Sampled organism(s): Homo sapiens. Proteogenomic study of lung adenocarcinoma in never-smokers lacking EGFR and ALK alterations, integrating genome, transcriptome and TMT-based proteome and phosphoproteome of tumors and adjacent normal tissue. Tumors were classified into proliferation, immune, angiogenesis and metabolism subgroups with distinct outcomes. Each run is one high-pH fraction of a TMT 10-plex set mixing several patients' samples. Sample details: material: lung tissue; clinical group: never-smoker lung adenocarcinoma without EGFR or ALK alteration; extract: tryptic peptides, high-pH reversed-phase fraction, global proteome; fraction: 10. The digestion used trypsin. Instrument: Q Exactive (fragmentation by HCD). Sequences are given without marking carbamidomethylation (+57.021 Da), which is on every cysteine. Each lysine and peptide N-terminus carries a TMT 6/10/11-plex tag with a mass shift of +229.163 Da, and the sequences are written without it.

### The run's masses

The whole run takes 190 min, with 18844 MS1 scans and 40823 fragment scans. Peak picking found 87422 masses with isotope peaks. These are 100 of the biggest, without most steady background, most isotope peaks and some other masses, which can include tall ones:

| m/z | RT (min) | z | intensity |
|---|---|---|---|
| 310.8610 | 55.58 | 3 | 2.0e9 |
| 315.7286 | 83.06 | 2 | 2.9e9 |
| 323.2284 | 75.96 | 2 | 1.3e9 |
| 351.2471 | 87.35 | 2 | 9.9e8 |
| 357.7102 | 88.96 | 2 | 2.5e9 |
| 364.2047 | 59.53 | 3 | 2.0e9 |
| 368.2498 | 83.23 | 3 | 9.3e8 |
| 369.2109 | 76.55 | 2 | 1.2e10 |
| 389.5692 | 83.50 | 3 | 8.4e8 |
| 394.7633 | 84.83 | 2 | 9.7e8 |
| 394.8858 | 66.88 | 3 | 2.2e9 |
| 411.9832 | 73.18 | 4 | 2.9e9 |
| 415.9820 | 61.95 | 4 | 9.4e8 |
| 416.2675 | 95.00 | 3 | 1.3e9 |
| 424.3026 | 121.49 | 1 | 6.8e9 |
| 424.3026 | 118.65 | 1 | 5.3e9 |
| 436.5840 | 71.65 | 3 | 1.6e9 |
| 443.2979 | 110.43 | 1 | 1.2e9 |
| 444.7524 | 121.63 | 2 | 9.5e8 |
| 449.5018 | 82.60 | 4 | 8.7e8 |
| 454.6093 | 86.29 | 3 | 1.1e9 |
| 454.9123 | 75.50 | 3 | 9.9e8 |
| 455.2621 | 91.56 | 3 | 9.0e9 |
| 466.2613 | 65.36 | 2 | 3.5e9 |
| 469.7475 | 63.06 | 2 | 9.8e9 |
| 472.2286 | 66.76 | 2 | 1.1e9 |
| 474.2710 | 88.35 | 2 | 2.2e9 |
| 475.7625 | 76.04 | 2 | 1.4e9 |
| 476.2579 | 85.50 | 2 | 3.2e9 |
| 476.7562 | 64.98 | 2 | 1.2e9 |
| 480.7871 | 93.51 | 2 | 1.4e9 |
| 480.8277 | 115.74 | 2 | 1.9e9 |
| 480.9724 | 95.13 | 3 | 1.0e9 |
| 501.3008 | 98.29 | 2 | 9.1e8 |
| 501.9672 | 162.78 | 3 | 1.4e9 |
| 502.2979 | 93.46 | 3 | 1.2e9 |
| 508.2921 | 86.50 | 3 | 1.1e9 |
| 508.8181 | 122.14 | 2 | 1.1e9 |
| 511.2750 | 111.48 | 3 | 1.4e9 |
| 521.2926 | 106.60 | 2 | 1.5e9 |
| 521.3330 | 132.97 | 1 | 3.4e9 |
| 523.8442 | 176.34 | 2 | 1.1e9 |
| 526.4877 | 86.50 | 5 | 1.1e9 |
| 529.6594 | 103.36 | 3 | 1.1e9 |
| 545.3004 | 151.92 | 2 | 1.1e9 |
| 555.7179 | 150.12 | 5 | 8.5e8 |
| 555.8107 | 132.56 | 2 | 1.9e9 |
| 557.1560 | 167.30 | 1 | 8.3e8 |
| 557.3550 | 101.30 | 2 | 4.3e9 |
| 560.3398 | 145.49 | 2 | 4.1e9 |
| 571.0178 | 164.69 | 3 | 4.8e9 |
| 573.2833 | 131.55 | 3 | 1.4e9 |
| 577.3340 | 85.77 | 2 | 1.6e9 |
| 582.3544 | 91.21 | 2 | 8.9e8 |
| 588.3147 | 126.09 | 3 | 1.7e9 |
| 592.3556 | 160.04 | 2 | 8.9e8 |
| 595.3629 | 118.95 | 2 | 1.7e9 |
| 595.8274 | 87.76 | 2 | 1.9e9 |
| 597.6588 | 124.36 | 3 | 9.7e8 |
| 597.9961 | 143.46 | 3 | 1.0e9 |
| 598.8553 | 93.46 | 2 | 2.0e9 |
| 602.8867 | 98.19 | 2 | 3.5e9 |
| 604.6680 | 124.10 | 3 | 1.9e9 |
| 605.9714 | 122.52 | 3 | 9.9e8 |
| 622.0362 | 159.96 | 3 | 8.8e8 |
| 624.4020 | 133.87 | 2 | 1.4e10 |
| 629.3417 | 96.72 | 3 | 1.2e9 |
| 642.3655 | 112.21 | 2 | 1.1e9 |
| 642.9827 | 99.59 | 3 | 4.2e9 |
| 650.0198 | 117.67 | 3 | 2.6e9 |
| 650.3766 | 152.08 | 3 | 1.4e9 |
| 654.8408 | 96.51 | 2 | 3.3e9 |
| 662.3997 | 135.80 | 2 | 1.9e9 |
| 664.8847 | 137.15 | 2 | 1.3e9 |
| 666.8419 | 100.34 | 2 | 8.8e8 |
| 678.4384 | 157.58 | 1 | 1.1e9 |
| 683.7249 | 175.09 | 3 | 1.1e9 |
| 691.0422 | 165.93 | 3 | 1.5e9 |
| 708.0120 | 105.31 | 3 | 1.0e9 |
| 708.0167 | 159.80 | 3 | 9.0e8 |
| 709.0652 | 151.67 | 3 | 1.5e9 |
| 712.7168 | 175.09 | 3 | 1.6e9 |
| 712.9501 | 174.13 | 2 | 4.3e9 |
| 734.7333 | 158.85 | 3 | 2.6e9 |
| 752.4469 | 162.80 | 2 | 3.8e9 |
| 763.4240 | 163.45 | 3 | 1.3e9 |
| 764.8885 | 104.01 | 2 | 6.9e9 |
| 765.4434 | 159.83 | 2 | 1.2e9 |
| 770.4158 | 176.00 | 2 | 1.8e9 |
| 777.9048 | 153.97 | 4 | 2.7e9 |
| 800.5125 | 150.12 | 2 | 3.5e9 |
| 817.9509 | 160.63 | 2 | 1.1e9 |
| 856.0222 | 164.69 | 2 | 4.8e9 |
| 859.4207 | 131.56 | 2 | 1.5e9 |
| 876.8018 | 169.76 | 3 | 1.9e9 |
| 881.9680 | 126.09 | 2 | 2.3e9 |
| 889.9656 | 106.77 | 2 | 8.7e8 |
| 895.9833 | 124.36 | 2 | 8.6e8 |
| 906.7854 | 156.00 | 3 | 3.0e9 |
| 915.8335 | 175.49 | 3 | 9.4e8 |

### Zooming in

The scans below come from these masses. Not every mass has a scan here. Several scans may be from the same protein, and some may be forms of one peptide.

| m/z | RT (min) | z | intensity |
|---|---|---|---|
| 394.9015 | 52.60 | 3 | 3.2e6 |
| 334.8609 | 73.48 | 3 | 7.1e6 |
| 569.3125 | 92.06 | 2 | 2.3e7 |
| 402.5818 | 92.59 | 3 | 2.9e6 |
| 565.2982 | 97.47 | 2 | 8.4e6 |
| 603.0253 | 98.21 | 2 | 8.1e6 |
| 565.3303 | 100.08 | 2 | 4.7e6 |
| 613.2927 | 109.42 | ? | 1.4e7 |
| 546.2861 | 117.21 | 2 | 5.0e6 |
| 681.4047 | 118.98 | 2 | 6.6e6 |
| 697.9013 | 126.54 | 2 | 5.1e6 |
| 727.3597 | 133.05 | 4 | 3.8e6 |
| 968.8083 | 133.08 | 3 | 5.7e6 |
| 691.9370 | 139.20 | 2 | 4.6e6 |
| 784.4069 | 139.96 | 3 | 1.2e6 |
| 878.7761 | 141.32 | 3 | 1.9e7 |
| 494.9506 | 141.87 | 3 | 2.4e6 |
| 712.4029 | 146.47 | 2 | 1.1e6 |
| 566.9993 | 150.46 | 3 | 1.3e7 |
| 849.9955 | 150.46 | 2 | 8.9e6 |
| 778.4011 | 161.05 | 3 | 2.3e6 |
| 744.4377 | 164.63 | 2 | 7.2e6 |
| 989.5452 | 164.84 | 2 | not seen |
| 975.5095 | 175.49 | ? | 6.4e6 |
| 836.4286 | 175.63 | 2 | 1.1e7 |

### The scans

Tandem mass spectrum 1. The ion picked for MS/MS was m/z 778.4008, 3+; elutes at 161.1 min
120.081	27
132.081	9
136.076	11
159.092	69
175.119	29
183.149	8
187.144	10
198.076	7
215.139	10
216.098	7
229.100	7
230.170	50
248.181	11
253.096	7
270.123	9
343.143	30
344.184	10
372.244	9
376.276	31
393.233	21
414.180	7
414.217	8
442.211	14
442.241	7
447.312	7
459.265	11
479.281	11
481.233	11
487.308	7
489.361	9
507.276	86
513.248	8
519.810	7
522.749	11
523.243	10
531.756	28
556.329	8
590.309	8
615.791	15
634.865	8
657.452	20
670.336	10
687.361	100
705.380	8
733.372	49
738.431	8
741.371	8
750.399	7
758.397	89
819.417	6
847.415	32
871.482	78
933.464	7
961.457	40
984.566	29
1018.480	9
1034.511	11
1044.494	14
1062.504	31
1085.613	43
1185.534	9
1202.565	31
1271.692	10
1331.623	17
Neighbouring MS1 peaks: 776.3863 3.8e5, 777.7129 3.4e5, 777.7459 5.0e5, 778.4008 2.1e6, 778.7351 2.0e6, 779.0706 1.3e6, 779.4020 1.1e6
Fragment matches:
* 175.119 = y1 +R
* 459.265 = y4 +NVA
* 590.309 = y5 +M
* 687.361 = y6 +P
* 344.184 = y6^2
* 758.397 = y7 +A
* 871.482 = y8 +I
* 984.566 = y9 +L
* 1085.613 = y10 +T
* 1271.692 = y11 +W
* 393.233 = b1 +Y
* 507.276 = b2 +N
* 733.372 = b4 +PE
* 847.415 = b5 +N
* 961.457 = b6 +N
* 1062.504 = b7 +T
* 442.241 = y4-NH3
* 670.336 = y6-NH3
* 741.371 = y7-NH3
* 1044.494 = b7-H2O
* 1331.623 = b9-H2O
* 479.281 = a2
* 705.380 = a4
* 819.417 = a5
* 933.464 = a6
* 1034.511 = a7
* 187.144 = int. TL-CO
* 215.139 = int. TL
* 216.098 = int. NT
* 229.100 = int. PM
* 343.143 = int. PMN
* 414.180 = int. APMN
* 442.211 = int. PMNV
* 513.248 = int. PMNVA
* 136.076 = Imm-Y
* 159.092 = Imm-W
* 230.170 = tag ion
Best match: YNPENNTWTLIAPMNVAR (99%)

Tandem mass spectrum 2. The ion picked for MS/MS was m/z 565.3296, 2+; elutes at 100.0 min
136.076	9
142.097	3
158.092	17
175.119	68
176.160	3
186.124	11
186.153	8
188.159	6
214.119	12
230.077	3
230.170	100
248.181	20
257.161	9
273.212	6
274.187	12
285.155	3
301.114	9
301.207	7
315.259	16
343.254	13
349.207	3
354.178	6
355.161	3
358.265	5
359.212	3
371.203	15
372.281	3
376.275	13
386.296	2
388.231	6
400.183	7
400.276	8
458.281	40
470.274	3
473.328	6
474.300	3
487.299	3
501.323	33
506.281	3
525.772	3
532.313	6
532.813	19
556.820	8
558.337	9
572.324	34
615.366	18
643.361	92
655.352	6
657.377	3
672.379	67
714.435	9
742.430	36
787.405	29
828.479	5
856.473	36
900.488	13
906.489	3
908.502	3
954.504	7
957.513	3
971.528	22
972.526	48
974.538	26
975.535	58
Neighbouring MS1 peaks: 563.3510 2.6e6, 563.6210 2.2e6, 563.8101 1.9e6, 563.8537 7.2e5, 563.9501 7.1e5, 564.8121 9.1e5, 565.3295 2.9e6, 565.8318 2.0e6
Fragment matches:
* 175.119 = y1 +R
* 274.187 = y2 +V
* 388.231 = y3 +N
* 487.299 = y4 +V
* 558.337 = y5 +A
* 672.379 = y6 +N
* 787.405 = y7 +D
* 343.254 = b1 +I
* 458.281 = b2 +D
* 572.324 = b3 +N
* 643.361 = b4 +A
* 742.430 = b5 +V
* 856.473 = b6 +N
* 158.092 = y1-NH3
* 257.161 = y2-NH3
* 371.203 = y3-NH3
* 470.274 = y4-NH3
* 655.352 = y6-NH3
* 315.259 = a1
* 615.366 = a4
* 714.435 = a5
* 828.479 = a6
* 556.820 = prec-NH3^2
* 186.124 = int. VN-CO
* 214.119 = int. VN
* 230.077 = int. DN
* 285.155 = int. NAV
* 301.114 = int. DNA
* 400.183 = int. DNAV
* 230.170 = tag ion
Best match: IDNAVNVR (99%)

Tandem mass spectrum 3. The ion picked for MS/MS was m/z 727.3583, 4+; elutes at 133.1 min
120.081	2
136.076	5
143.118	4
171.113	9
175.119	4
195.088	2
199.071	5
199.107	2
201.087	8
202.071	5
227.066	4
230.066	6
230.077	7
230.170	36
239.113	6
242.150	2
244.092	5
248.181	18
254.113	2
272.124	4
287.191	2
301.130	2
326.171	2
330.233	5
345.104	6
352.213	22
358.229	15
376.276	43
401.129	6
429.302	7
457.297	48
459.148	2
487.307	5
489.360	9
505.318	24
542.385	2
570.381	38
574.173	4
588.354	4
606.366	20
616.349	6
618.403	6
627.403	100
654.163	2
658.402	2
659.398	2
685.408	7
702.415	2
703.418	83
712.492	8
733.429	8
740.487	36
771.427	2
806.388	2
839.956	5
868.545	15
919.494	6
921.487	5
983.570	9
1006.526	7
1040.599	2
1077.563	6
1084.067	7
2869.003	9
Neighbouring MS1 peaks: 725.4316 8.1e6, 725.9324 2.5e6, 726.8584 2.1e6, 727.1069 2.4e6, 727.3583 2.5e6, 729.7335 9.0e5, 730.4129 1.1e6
Fragment matches:
* 376.276 = y1 +K
* 505.318 = y2 +E
* 606.366 = y3 +T
* 703.418 = y4 +P
* 352.213 = y4^2
* 919.494 = y6 +SE
* 1006.526 = y7 +S
* 1077.563 = y8 +A
* 287.191 = b1 +G
* 358.229 = b2 +A
* 457.297 = b3 +V
* 570.381 = b4 +L
* 627.403 = b5 +G
* 740.487 = b6 +L
* 868.545 = b7 +Q
* 983.570 = b8 +D
* 1040.599 = b9 +G
* 487.307 = y2-H2O
* 588.354 = y3-H2O
* 685.408 = y4-H2O
* 330.233 = a2
* 429.302 = a3
* 542.385 = a4
* 712.492 = a6
* 143.118 = int. AV-CO
* 171.113 = int. AV
* 199.107 = int. PT
* 201.087 = int. AE
* 230.077 = int. DN
* 242.150 = int. LQ
* 244.092 = int. QD
* 254.113 = int. AAE-H2O
* 272.124 = int. AAE
* 345.104 = int. DND
* 230.170 = tag ion
Best match: GAVLGLQDGGDNDDAAEASSEPTEK via the M+2 peak (95%); else GAVLGLQDGGDN[Deamidated]DDAAEASSEPTEK via the M+1 peak (5%)
A deamidated peptide is hard to tell from a heavier isotope of the unmodified one.

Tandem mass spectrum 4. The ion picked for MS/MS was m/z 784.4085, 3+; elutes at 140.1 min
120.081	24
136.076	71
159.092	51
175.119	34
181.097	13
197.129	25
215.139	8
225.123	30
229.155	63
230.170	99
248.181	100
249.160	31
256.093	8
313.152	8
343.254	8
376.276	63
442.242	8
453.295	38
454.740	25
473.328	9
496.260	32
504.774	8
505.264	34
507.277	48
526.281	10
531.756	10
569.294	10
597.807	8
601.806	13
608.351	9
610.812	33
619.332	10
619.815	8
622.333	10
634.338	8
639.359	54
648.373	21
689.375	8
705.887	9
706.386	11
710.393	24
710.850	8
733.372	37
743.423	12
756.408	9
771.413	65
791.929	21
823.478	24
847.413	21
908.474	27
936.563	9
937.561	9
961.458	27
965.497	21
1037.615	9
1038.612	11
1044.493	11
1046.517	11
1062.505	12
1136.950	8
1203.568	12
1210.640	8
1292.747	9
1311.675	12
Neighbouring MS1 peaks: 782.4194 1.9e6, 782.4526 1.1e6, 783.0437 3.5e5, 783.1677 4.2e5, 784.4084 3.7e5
Fragment matches:
* 175.119 = y1 +R
* 507.277 = b2 +YN
* 733.372 = b4 +PE
* 847.413 = b5 +N
* 961.458 = b6 +N
* 1062.505 = b7 +T
* 442.242 = y4-NH3
* 639.359 = y6-CH4SO
* 710.393 = y7-CH4SO
* 823.478 = y8-CH4SO
* 936.563 = y9-CH4SO
* 1037.615 = y10-CH4SO
* 1044.493 = b7-H2O
* 136.076 = Imm-Y
* 159.092 = Imm-W
* 230.170 = tag ion
* 937.561 = y9-CH4SO iso1
* 1038.612 = y10-CH4SO iso1
Best match: YNPENNTWTLIAPM[Oxidation]NVAR via the M+2 peak (50%); else YNPENNTWTLIAP[Oxidation]MNVAR via the M+2 peak (5%); else YNPENNTW[Oxidation]TLIAPMNVAR via the M+2 peak (5%)
Positional isomers that this scan does not fully resolve.

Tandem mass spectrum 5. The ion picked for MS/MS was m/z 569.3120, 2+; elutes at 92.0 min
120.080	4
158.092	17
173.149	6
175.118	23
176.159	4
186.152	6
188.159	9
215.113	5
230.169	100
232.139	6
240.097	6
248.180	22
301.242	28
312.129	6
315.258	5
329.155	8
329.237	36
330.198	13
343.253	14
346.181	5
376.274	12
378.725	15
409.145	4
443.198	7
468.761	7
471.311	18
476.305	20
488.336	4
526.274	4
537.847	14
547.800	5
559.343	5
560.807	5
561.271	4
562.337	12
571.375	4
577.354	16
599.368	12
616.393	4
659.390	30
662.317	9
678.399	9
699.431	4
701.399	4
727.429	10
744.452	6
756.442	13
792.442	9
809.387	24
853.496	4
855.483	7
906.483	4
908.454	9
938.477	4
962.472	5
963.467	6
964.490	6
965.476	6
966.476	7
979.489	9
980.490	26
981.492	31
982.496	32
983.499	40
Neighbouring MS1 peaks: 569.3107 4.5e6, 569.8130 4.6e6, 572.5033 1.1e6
Fragment matches:
* 175.118 = y1 +R
* 232.139 = y2 +G
* 346.181 = y3 +N
* 561.271 = y5 +TN
* 662.317 = y6 +T
* 809.387 = y7 +F
* 329.237 = b1 +V
* 476.305 = b2 +F
* 577.354 = b3 +T
* 678.399 = b4 +T
* 792.442 = b5 +N
* 906.483 = b6 +N
* 158.092 = y1-NH3
* 215.113 = y2-NH3
* 329.155 = y3-NH3
* 443.198 = y4-NH3
* 559.343 = b3-H2O
* 301.242 = a1
* 120.080 = Imm-F
* 230.169 = tag ion
Best match: VFTTNNGR (99%)
Likely also present: IQQQQPPPGEK (3+, m/z 570.00): y1 376.274, b2 471.311, y3 562.337, b3 599.368, y4 659.390, b4 727.429, y5 756.442, y6 853.496, b5 855.483

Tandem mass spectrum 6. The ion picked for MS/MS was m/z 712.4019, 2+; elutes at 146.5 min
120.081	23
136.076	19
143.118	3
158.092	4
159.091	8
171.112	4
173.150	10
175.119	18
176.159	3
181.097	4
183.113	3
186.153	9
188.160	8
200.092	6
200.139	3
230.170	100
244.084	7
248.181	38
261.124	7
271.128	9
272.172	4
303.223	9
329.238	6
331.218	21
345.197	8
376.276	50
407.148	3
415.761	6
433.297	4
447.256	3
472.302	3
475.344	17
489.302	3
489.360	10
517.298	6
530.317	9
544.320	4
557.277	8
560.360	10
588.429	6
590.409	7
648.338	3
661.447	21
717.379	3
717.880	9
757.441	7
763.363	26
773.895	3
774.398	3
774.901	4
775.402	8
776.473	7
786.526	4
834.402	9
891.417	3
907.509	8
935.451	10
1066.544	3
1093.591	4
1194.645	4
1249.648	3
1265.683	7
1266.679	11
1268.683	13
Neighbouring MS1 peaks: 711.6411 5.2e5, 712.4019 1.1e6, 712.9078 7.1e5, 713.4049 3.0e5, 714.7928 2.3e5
Fragment matches:
* 376.276 = y1 +K
* 489.360 = y2 +L
* 590.409 = y3 +T
* 661.447 = y4 +A
* 776.473 = y5 +D
* 907.509 = y6 +M
* 1093.591 = y7 +W
* 331.218 = b1 +T
* 517.298 = b2 +W
* 648.338 = b3 +M
* 763.363 = b4 +D
* 834.402 = b5 +A
* 935.451 = b6 +T
* 303.223 = a1
* 489.302 = a2
* 159.091 = Imm-W
* 230.170 = tag ion
Best match: TWMDATLK (99%)

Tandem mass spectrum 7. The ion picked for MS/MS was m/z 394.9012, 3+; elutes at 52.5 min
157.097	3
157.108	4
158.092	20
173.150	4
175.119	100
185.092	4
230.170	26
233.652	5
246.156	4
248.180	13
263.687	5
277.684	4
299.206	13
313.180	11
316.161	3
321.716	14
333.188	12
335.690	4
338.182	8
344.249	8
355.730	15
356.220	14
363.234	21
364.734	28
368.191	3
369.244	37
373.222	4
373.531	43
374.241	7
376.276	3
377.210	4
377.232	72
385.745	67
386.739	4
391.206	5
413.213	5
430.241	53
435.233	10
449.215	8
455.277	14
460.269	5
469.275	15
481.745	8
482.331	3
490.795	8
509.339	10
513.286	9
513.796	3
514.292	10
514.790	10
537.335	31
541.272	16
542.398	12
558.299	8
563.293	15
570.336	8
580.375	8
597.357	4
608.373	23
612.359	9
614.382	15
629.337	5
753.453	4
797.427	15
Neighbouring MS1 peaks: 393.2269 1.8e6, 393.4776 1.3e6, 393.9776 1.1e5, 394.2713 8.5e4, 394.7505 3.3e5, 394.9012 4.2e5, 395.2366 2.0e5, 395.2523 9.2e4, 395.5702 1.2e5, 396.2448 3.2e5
Fragment matches:
* 175.119 = y1 +R
* 246.156 = y2 +A
* 333.188 = y3 +S
* 430.241 = y4 +P
* 558.299 = y5 +Q
* 629.337 = y6 +A
* 797.427 = y8 +PA
* 277.684 = b3^2 +RPA
* 753.453 = b5 +AQ
* 377.232 = b5^2
* 469.275 = b7^2 +PS
* 157.108 = y1-H2O
* 158.092 = y1-NH3
* 316.161 = y3-NH3
* 413.213 = y4-NH3
* 541.272 = y5-NH3
* 233.652 = b2-NH3^2
* 537.335 = b3-NH3
* 608.373 = b4-NH3
* 460.269 = b7-H2O^2
* 157.097 = int. PS-CO
* 185.092 = int. PS
* 368.191 = int. PAAQ
* 230.170 = tag ion
Best match: RPAAQPSAR (99%)

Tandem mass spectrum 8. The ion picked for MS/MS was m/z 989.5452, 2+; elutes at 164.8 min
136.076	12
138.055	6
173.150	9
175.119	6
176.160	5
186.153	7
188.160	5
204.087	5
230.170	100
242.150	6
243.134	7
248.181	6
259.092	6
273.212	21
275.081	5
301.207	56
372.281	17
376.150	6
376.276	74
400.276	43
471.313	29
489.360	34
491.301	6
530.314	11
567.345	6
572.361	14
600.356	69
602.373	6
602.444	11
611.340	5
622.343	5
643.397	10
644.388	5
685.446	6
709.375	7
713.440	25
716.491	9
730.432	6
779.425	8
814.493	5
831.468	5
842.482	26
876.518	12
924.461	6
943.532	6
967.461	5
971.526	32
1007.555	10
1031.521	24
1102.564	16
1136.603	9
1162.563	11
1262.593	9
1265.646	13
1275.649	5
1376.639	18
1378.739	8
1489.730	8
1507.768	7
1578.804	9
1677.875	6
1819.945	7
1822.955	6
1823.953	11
Fragment matches:
* 376.276 = y1 +K
* 489.360 = y2 +L
* 602.444 = y3 +I
* 716.491 = y4 +N
* 876.518 = y5 +C
* 1007.555 = y6 +M
* 1136.603 = y7 +E
* 1265.646 = y8 +E
* 1378.739 = y9 +I
* 1507.768 = y10 +E
* 1578.804 = y11 +A
* 1677.875 = y12 +V
* 301.207 = b1 +A
* 400.276 = b2 +V
* 471.313 = b3 +A
* 600.356 = b4 +E
* 713.440 = b5 +I
* 842.482 = b6 +E
* 971.526 = b7 +E
* 1102.564 = b8 +M
* 1262.593 = b9 +C
* 1376.639 = b10 +N
* 1489.730 = b11 +I
* 273.212 = a1
* 372.281 = a2
* 572.361 = a4
* 685.446 = a5
* 814.493 = a6
* 943.532 = a7
* 243.134 = int. EI
* 259.092 = int. EE
* 275.081 = int. CN
* 230.170 = tag ion
Best match: AVAEIEEMCNILK (99%)

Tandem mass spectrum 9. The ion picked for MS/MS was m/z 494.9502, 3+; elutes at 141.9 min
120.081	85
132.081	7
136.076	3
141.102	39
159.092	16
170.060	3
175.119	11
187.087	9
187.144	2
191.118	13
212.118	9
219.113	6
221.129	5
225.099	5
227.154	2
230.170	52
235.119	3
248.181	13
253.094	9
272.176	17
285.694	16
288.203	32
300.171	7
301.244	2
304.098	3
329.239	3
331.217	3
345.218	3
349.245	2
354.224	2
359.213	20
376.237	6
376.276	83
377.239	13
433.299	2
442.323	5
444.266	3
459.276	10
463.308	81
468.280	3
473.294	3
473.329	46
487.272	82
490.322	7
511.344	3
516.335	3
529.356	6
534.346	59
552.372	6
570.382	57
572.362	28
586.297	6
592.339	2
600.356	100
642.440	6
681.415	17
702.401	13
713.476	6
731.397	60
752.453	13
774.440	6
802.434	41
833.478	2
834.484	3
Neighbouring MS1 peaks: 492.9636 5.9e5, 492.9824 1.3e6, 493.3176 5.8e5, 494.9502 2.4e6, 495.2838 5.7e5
Fragment matches:
* 376.276 = y1 +K
* 463.308 = y2 +S
* 534.346 = y3 +A
* 681.415 = y4 +F
* 752.453 = y5 +A
* 359.213 = b1 +E
* 487.272 = b2 +Q
* 600.356 = b3 +I
* 731.397 = b4 +M
* 802.434 = b5 +A
* 516.335 = y3-H2O
* 331.217 = a1
* 459.276 = a2
* 572.362 = a3
* 774.440 = a5
* 191.118 = int. AF-CO
* 219.113 = int. AF
* 120.081 = Imm-F
* 230.170 = tag ion
Best match: EQIMAFASK (99%)

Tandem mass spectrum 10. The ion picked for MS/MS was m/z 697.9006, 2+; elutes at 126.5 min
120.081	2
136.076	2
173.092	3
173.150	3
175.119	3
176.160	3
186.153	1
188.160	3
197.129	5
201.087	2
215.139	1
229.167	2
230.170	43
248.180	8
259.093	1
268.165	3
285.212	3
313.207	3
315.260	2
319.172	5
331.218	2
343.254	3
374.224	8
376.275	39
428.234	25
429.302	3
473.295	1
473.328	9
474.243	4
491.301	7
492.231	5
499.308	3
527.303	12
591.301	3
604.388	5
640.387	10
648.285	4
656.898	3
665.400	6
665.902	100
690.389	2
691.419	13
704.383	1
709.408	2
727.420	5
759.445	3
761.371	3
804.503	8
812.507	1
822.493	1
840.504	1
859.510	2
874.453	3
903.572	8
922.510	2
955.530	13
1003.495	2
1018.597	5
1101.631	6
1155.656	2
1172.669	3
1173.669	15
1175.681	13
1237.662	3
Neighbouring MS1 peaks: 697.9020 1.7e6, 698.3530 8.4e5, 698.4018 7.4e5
Fragment matches:
* 376.275 = y1 +K
* 491.301 = y2 +D
* 604.388 = y3 +I
* 691.419 = y4 +S
* 804.503 = y5 +I
* 903.572 = y6 +V
* 1018.597 = y7 +D
* 492.231 = b2 +M[Oxidation]D
* 591.301 = b3 +V
* 704.383 = b4 +I
* 473.295 = y2-H2O
* 428.234 = b2-CH4SO
* 527.303 = b3-CH4SO
* 640.387 = b4-CH4SO
* 727.420 = b5-CH4SO
* 840.504 = b6-CH4SO
* 955.530 = b7-CH4SO
* 665.902 = prec-CH4SO^2
* 230.170 = tag ion
Best match: M[Oxidation]DVISIDK (99%)

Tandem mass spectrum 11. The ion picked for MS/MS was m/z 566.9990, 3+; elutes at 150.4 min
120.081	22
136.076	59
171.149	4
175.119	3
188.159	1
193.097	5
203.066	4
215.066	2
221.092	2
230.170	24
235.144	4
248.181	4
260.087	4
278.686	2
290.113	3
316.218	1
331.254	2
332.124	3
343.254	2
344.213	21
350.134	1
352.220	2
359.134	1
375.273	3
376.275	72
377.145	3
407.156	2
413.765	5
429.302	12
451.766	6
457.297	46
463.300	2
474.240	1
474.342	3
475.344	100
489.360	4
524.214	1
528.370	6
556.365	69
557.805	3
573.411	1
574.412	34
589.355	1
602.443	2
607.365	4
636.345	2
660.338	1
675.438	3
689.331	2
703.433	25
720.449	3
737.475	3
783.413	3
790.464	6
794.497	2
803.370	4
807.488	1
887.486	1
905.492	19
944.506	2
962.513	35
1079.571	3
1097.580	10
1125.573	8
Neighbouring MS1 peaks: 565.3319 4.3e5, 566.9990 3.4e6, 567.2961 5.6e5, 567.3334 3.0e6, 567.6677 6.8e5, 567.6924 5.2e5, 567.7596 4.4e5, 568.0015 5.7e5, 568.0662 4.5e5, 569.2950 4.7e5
Fragment matches:
* 376.275 = y1 +K
* 475.344 = y2 +V
* 574.412 = y3 +V
* 737.475 = y4 +Y
* 794.497 = y5 +G
* 344.213 = b1 +N
* 457.297 = b2 +L
* 556.365 = b3 +V
* 703.433 = b4 +F
* 790.464 = b5 +S
* 905.492 = b6 +D
* 962.513 = b7 +G
* 1125.573 = b8 +Y
* 720.449 = y4-NH3
* 887.486 = b6-H2O
* 944.506 = b7-H2O
* 316.218 = a1
* 429.302 = a2
* 528.370 = a3
* 675.438 = a4
* 1097.580 = a8
* 193.097 = int. GY-CO
* 203.066 = int. SD
* 221.092 = int. GY
* 260.087 = int. SDG
* 332.124 = int. FSD-H2O
* 350.134 = int. FSD
* 407.156 = int. FSDG
* 120.081 = Imm-F
* 136.076 = Imm-Y
* 230.170 = tag ion
Best match: NLVFSDGYVVK (99%)
Likely also present: EDTNNLFSVQFR (3+, m/z 566.96): y1 175.119, b2 474.240, y5 636.345, b4 689.331, y6 783.413, b5 803.370

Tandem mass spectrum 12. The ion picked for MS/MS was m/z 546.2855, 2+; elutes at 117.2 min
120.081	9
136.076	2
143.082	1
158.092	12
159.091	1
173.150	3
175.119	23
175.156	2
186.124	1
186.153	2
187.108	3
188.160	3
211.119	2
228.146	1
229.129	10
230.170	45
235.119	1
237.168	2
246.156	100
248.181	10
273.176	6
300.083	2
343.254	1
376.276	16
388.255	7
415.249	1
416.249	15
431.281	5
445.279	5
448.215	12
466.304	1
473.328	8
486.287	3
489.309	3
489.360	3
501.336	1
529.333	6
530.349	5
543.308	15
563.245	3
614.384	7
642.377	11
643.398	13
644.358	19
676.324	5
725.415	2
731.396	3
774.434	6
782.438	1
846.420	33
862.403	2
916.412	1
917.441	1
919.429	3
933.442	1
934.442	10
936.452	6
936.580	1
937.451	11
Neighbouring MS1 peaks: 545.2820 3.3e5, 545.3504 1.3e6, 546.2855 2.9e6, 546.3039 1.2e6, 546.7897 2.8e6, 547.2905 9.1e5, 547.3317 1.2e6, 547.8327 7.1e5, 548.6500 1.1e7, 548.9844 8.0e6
Fragment matches:
* 175.119 = y1 +R
* 246.156 = y2 +A
* 448.215 = y4 +SD
* 563.245 = y5 +D
* 676.324 = y6 +L
* 416.249 = b1 +W
* 529.333 = b2 +L
* 644.358 = b3 +D
* 731.396 = b4 +S
* 846.420 = b5 +D
* 158.092 = y1-NH3
* 228.146 = y2-H2O
* 229.129 = y2-NH3
* 388.255 = a1
* 501.336 = a2
* 159.091 = Imm-W
* 230.170 = tag ion
Best match: WLDSDAR (99%)

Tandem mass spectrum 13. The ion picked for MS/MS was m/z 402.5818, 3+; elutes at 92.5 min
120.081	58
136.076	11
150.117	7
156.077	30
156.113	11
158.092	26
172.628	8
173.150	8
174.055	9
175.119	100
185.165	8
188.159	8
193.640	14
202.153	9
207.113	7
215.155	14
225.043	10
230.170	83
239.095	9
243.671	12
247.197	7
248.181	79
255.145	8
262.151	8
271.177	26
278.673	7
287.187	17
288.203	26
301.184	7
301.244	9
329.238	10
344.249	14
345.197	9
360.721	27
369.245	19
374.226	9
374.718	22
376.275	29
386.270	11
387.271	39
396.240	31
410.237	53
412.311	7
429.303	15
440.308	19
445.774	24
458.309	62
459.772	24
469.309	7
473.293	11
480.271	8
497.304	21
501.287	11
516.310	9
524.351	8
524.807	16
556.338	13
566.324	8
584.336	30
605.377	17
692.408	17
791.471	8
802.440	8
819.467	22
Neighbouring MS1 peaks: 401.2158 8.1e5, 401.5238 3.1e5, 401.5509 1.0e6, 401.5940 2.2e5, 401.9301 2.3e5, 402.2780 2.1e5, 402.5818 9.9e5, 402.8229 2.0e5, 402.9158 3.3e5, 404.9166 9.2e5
Fragment matches:
* 175.119 = y1 +R
* 288.203 = y2 +L
* 387.271 = y3 +V
* 458.309 = y4 +A
* 605.377 = y5 +F
* 692.408 = y6 +S
* 386.270 = b1 +R
* 193.640 = b1^2
* 301.184 = b3^2 +QS
* 374.718 = b4^2 +F
* 819.467 = b5 +A
* 410.237 = b5^2
* 459.772 = b6^2 +V
* 516.310 = b7^2 +L
* 158.092 = y1-NH3
* 271.177 = y2-NH3
* 497.304 = b2-NH3
* 584.336 = b3-NH3
* 802.440 = b5-NH3
* 791.471 = a5
* 120.081 = Imm-F
* 230.170 = tag ion
Best match: RQSFAVLR (99%)

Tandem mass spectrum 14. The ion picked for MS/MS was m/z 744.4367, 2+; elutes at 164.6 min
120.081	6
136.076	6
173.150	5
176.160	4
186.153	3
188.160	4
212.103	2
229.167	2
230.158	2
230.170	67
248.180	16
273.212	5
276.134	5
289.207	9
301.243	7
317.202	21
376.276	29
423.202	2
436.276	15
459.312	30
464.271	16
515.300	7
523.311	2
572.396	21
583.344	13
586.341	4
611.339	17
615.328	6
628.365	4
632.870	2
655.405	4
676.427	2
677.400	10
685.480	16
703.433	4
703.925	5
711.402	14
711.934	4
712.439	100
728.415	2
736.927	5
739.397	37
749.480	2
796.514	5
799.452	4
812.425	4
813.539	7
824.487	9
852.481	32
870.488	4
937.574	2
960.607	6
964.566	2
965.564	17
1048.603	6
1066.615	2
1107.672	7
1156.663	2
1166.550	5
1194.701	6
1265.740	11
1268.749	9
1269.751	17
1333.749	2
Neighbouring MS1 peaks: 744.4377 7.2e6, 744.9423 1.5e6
Fragment matches:
* 376.276 = y1 +K
* 523.311 = y2 +M[Oxidation]
* 749.480 = y4 +LL
* 586.341 = y7^2 +FFQ
* 317.202 = b1 +S
* 464.271 = b2 +F
* 611.339 = b3 +F
* 739.397 = b4 +Q
* 852.481 = b5 +L
* 965.564 = b6 +L
* 459.312 = y2-CH4SO
* 572.396 = y3-CH4SO
* 685.480 = y4-CH4SO
* 813.539 = y5-CH4SO
* 960.607 = y6-CH4SO
* 1107.672 = y7-CH4SO
* 1048.603 = b7-CH4SO
* 289.207 = a1
* 436.276 = a2
* 583.344 = a3
* 711.402 = a4
* 824.487 = a5
* 937.574 = a6
* 712.439 = prec-CH4SO^2
* 423.202 = int. FFQ
* 120.081 = Imm-F
* 230.170 = tag ion
Best match: SFFQLLM[Oxidation]K (99%)

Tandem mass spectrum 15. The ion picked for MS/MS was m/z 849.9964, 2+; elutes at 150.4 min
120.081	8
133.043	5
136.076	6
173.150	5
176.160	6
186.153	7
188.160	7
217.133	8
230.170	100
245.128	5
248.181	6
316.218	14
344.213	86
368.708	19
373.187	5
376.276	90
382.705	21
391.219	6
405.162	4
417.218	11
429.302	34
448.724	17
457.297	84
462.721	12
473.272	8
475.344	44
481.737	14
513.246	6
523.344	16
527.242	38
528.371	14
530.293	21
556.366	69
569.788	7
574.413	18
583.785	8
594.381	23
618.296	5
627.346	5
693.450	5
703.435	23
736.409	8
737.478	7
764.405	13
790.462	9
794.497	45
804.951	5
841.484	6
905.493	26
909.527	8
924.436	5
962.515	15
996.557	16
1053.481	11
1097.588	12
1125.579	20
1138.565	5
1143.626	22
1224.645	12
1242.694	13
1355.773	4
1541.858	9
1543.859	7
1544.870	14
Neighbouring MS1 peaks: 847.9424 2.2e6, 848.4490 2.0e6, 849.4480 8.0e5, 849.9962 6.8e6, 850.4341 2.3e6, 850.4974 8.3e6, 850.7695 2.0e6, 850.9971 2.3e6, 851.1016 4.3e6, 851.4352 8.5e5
The same neutral mass as scan 11, in a different charge state and at about the same time. The peaks in common include scan 11's b6, b7, b8, y1, y2, y3, y4 and y5.
Fragment matches:
* 376.276 = y1 +K
* 475.344 = y2 +V
* 574.413 = y3 +V
* 737.478 = y4 +Y
* 794.497 = y5 +G
* 909.527 = y6 +D
* 996.557 = y7 +S
* 1143.626 = y8 +F
* 1242.694 = y9 +V
* 1355.773 = y10 +L
* 344.213 = b1 +N
* 457.297 = b2 +L
* 556.366 = b3 +V
* 703.435 = b4 +F
* 790.462 = b5 +S
* 905.493 = b6 +D
* 962.515 = b7 +G
* 1125.579 = b8 +Y
* 1224.645 = b9 +V
* 316.218 = a1
* 429.302 = a2
* 528.371 = a3
* 1097.588 = a8
* 841.484 = prec-NH3^2
* 120.081 = Imm-F
* 136.076 = Imm-Y
* 230.170 = tag ion
Best match: NLVFSDGYVVK (99%)

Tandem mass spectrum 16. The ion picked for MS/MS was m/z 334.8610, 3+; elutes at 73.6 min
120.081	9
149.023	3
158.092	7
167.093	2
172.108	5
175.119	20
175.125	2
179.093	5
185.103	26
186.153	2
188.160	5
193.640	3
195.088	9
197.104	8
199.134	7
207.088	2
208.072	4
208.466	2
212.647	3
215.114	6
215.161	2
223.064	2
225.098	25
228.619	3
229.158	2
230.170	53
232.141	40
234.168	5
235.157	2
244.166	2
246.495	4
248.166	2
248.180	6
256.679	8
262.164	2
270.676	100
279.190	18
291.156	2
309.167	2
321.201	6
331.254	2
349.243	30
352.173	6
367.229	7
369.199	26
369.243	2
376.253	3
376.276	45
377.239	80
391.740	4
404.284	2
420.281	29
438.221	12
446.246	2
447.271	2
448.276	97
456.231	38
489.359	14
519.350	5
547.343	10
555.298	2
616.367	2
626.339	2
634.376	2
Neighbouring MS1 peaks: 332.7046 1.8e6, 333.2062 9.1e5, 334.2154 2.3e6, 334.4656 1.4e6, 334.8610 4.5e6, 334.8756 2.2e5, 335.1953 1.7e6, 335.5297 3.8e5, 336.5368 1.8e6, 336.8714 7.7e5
Fragment matches:
* 175.119 = y1 +R
* 232.141 = y2 +G
* 369.199 = y3 +H
* 185.103 = y3^2
* 456.231 = y4 +S
* 228.619 = y4^2
* 555.298 = y5 +V
* 448.276 = b2 +AF
* 547.343 = b3 +V
* 634.376 = b4 +S
* 158.092 = y1-NH3
* 215.114 = y2-NH3
* 352.173 = y3-NH3
* 438.221 = y4-H2O
* 616.367 = b4-H2O
* 420.281 = a2
* 519.350 = a3
* 167.093 = int. HG-CO
* 195.088 = int. HG
* 197.104 = int. SH-CO
* 207.088 = int. SH-H2O
* 225.098 = int. SH
* 120.081 = Imm-F
* 230.170 = tag ion
Best match: AFVSHGR (75%)

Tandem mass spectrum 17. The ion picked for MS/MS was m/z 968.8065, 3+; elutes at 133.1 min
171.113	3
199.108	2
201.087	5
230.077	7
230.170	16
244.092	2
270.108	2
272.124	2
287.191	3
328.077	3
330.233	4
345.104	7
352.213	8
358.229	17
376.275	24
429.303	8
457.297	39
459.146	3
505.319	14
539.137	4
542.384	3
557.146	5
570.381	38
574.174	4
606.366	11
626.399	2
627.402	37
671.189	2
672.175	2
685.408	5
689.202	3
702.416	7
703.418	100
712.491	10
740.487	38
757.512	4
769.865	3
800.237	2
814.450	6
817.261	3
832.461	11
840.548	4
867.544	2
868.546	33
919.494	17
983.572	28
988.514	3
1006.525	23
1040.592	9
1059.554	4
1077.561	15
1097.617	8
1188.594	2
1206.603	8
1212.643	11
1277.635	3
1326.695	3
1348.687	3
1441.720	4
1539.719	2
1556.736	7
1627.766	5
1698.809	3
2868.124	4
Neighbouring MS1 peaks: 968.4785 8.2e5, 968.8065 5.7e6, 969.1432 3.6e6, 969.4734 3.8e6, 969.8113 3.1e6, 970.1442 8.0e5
Fragment matches:
* 376.275 = y1 +K
* 505.319 = y2 +E
* 606.366 = y3 +T
* 703.418 = y4 +P
* 352.213 = y4^2
* 832.461 = y5 +E
* 919.494 = y6 +S
* 1006.525 = y7 +S
* 1077.561 = y8 +A
* 1206.603 = y9 +E
* 1277.635 = y10 +A
* 1348.687 = y11 +A
* 287.191 = b1 +G
* 358.229 = b2 +A
* 457.297 = b3 +V
* 570.381 = b4 +L
* 627.402 = b5 +G
* 740.487 = b6 +L
* 868.546 = b7 +Q
* 983.572 = b8 +D
* 1040.592 = b9 +G
* 1097.617 = b10 +G
* 1212.643 = b11 +D
* 1326.695 = b12 +N
* 1441.720 = b13 +D
* 1556.736 = b14 +D
* 1627.766 = b15 +A
* 1698.809 = b16 +A
* 685.408 = y4-H2O
* 814.450 = y5-H2O
* 988.514 = y7-H2O
* 1059.554 = y8-H2O
* 1188.594 = y9-H2O
* 1539.719 = b14-NH3
* 330.233 = a2
* 429.303 = a3
* 542.384 = a4
* 712.491 = a6
* 840.548 = a7
* 171.113 = int. AV
* 199.108 = int. PT
* 201.087 = int. AE
* 230.077 = int. DN
* 244.092 = int. QD
* 272.124 = int. AAE
* 345.104 = int. DND
* 230.170 = tag ion
Best match: GAVLGLQDGGDNDDAAEASSEPTEK (99%)

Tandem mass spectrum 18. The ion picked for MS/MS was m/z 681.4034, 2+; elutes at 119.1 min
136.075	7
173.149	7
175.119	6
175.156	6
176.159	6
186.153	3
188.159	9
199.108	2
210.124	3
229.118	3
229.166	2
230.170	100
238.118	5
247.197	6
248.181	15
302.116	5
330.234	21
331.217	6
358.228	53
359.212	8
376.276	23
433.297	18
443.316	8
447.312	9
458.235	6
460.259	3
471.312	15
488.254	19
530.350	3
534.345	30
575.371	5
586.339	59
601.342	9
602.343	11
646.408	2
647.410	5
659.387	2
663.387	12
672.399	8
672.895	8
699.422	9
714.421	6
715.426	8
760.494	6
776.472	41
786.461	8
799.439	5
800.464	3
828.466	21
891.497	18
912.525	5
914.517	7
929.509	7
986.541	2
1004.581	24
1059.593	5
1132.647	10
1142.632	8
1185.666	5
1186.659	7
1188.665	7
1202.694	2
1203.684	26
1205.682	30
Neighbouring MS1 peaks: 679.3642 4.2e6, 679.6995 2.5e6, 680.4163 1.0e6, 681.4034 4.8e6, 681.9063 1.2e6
Fragment matches:
* 376.276 = y1 +K
* 433.297 = y2 +G
* 534.345 = y3 +T
* 663.387 = y4 +E
* 776.472 = y5 +L
* 891.497 = y6 +D
* 1004.581 = y7 +I
* 358.228 = b1 +Q
* 471.312 = b2 +I
* 586.339 = b3 +D
* 699.422 = b4 +L
* 828.466 = b5 +E
* 929.509 = b6 +T
* 986.541 = b7 +G
* 330.234 = a1
* 443.316 = a2
* 672.399 = prec-H2O^2
* 672.895 = prec-NH3^2
* 229.118 = int. ID
* 230.170 = tag ion
Best match: QIDLETGK (99%)

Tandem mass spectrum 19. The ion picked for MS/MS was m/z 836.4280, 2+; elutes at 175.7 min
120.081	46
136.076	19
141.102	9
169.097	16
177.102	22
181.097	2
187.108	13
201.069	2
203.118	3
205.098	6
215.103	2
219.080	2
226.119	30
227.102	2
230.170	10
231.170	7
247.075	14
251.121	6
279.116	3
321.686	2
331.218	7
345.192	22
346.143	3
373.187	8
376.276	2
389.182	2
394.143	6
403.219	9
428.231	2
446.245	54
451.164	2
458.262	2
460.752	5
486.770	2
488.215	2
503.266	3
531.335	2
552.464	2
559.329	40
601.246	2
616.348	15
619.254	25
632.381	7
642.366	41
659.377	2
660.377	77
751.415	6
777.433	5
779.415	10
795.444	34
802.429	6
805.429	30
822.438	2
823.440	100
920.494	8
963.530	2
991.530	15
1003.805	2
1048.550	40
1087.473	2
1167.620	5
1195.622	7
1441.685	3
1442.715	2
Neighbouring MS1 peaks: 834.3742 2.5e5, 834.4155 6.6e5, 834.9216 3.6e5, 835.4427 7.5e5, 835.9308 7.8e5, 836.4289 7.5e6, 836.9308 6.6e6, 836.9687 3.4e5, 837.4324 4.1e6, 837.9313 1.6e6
Fragment matches:
* 231.170 = y2 +VI
* 331.218 = b1 +T
* 446.245 = b2 +D
* 559.329 = b3 +I
* 660.377 = b4 +T
* 823.440 = b5 +Y
* 920.494 = b6 +P
* 991.530 = b7 +A
* 1048.550 = b8 +G
* 1195.622 = b9 +F
* 1441.685 = b11 +MD
* 428.231 = b2-H2O
* 642.366 = b4-H2O
* 805.429 = b5-H2O
* 531.335 = a3
* 632.381 = a4
* 795.444 = a5
* 963.530 = a7
* 1167.620 = a9
* 141.102 = int. PA-CO
* 169.097 = int. PA
* 177.102 = int. GF-CO
* 187.108 = int. DV-CO
* 205.098 = int. GF
* 215.103 = int. DV
* 219.080 = int. MD-CO
* 226.119 = int. PAG
* 247.075 = int. MD
* 251.121 = int. FM-CO
* 279.116 = int. FM
* 346.143 = int. MDV
* 373.187 = int. PAGF
* 389.182 = int. YPAG
* 394.143 = int. FMD
* 451.164 = int. GFMD
* 619.254 = int. PAGFMD
* 120.081 = Imm-F
* 136.076 = Imm-Y
* 230.170 = tag ion
Best match: TDITYPAGFMDVI (99%)

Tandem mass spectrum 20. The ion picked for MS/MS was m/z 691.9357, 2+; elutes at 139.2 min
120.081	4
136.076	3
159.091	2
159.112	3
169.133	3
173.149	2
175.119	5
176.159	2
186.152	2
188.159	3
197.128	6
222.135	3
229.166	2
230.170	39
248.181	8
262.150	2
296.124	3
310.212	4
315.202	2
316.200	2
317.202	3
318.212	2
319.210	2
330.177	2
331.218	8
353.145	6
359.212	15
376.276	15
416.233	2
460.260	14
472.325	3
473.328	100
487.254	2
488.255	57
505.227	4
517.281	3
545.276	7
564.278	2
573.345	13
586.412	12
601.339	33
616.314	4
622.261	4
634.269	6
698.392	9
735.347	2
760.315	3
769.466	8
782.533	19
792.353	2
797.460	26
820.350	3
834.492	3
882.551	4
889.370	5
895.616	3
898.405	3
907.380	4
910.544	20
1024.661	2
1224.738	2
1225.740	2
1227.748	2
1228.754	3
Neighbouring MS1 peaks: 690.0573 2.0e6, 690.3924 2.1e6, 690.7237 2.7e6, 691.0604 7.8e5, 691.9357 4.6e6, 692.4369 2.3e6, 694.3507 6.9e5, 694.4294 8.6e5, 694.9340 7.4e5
Fragment matches:
* 376.276 = y1 +K
* 473.328 = y2 +P
* 586.412 = y3 +I
* 782.533 = y5 +PV
* 895.616 = y6 +L
* 1024.661 = y7 +E
* 359.212 = b1 +E
* 488.255 = b2 +E
* 601.339 = b3 +L
* 698.392 = b4 +P
* 797.460 = b5 +V
* 910.544 = b6 +I
* 331.218 = a1
* 460.260 = a2
* 573.345 = a3
* 769.466 = a5
* 882.551 = a6
* 169.133 = int. PV-CO
* 197.128 = int. PV
* 310.212 = int. LPV
* 230.170 = tag ion
Best match: EELPVIPK (99%)

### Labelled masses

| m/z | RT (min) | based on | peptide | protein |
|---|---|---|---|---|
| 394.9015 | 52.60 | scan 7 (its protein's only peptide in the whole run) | RPAAQPSAR | MTCH1 (rests on one peptide) |
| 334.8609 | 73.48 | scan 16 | AFVSHGR (uncertain) | - |
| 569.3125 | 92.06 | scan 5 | VFTTNNGR | SAP18 |
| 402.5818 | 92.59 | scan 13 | RQSFAVLR | SSH3 |
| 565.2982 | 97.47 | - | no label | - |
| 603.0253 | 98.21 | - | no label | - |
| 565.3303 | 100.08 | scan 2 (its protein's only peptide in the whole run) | IDNAVNVR | TARS3 (rests on one peptide) |
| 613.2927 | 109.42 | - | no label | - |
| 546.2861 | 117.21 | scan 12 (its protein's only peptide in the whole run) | WLDSDAR | EPHX2 (rests on one peptide) |
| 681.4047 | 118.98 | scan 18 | QIDLETGK | RPS4X |
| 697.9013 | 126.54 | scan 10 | M[Oxidation]DVISIDK | RPS4X |
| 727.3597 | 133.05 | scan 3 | GAVLGLQDGGDNDDAAEASSEPTEK via the M+2 peak | SSH3 |
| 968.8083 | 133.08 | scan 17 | GAVLGLQDGGDNDDAAEASSEPTEK | SSH3 |
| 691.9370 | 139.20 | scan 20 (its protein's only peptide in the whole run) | EELPVIPK | CCDC86 (rests on one peptide) |
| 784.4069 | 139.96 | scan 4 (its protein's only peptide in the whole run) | YNPENNTWTLIAPM[Oxidation]NVAR via the M+2 peak (only a guess) | IVNS1ABP, if the peptide is right (rests on one peptide) |
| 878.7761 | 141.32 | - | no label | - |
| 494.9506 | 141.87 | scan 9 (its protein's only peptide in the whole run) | EQIMAFASK | COQ6 (rests on one peptide) |
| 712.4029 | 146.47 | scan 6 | TWMDATLK | SAP18 |
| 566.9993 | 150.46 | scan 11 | NLVFSDGYVVK | RPS6KA1 |
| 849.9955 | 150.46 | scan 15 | NLVFSDGYVVK | RPS6KA1 |
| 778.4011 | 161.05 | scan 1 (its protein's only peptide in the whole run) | YNPENNTWTLIAPMNVAR | IVNS1ABP (rests on one peptide) |
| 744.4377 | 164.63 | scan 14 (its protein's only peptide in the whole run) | SFFQLLM[Oxidation]K | NMES1 (rests on one peptide) |
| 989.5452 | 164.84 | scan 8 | AVAEIEEMCNILK | GATM |
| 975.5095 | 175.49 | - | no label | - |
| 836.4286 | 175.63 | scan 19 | TDITYPAGFMDVI | RPS4X |

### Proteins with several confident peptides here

- Scans 3, 13 and 17: 2 peptides of Protein phosphatase Slingshot homolog 3 (SSH3, Q8TE77). These scans cover residues 35-67 of its 659 residues.
- Scans 5 and 6: 2 peptides of Histone deacetylase complex subunit SAP18 (SAP18, O00422). These scans cover residues 32-39 and 60-67 of its 153 residues.
- Scans 10, 18 and 19: 3 peptides of Small ribosomal subunit protein eS4, X isoform (RPS4X, P62701). These scans cover residues 78-94 and 161-168 of its 263 residues.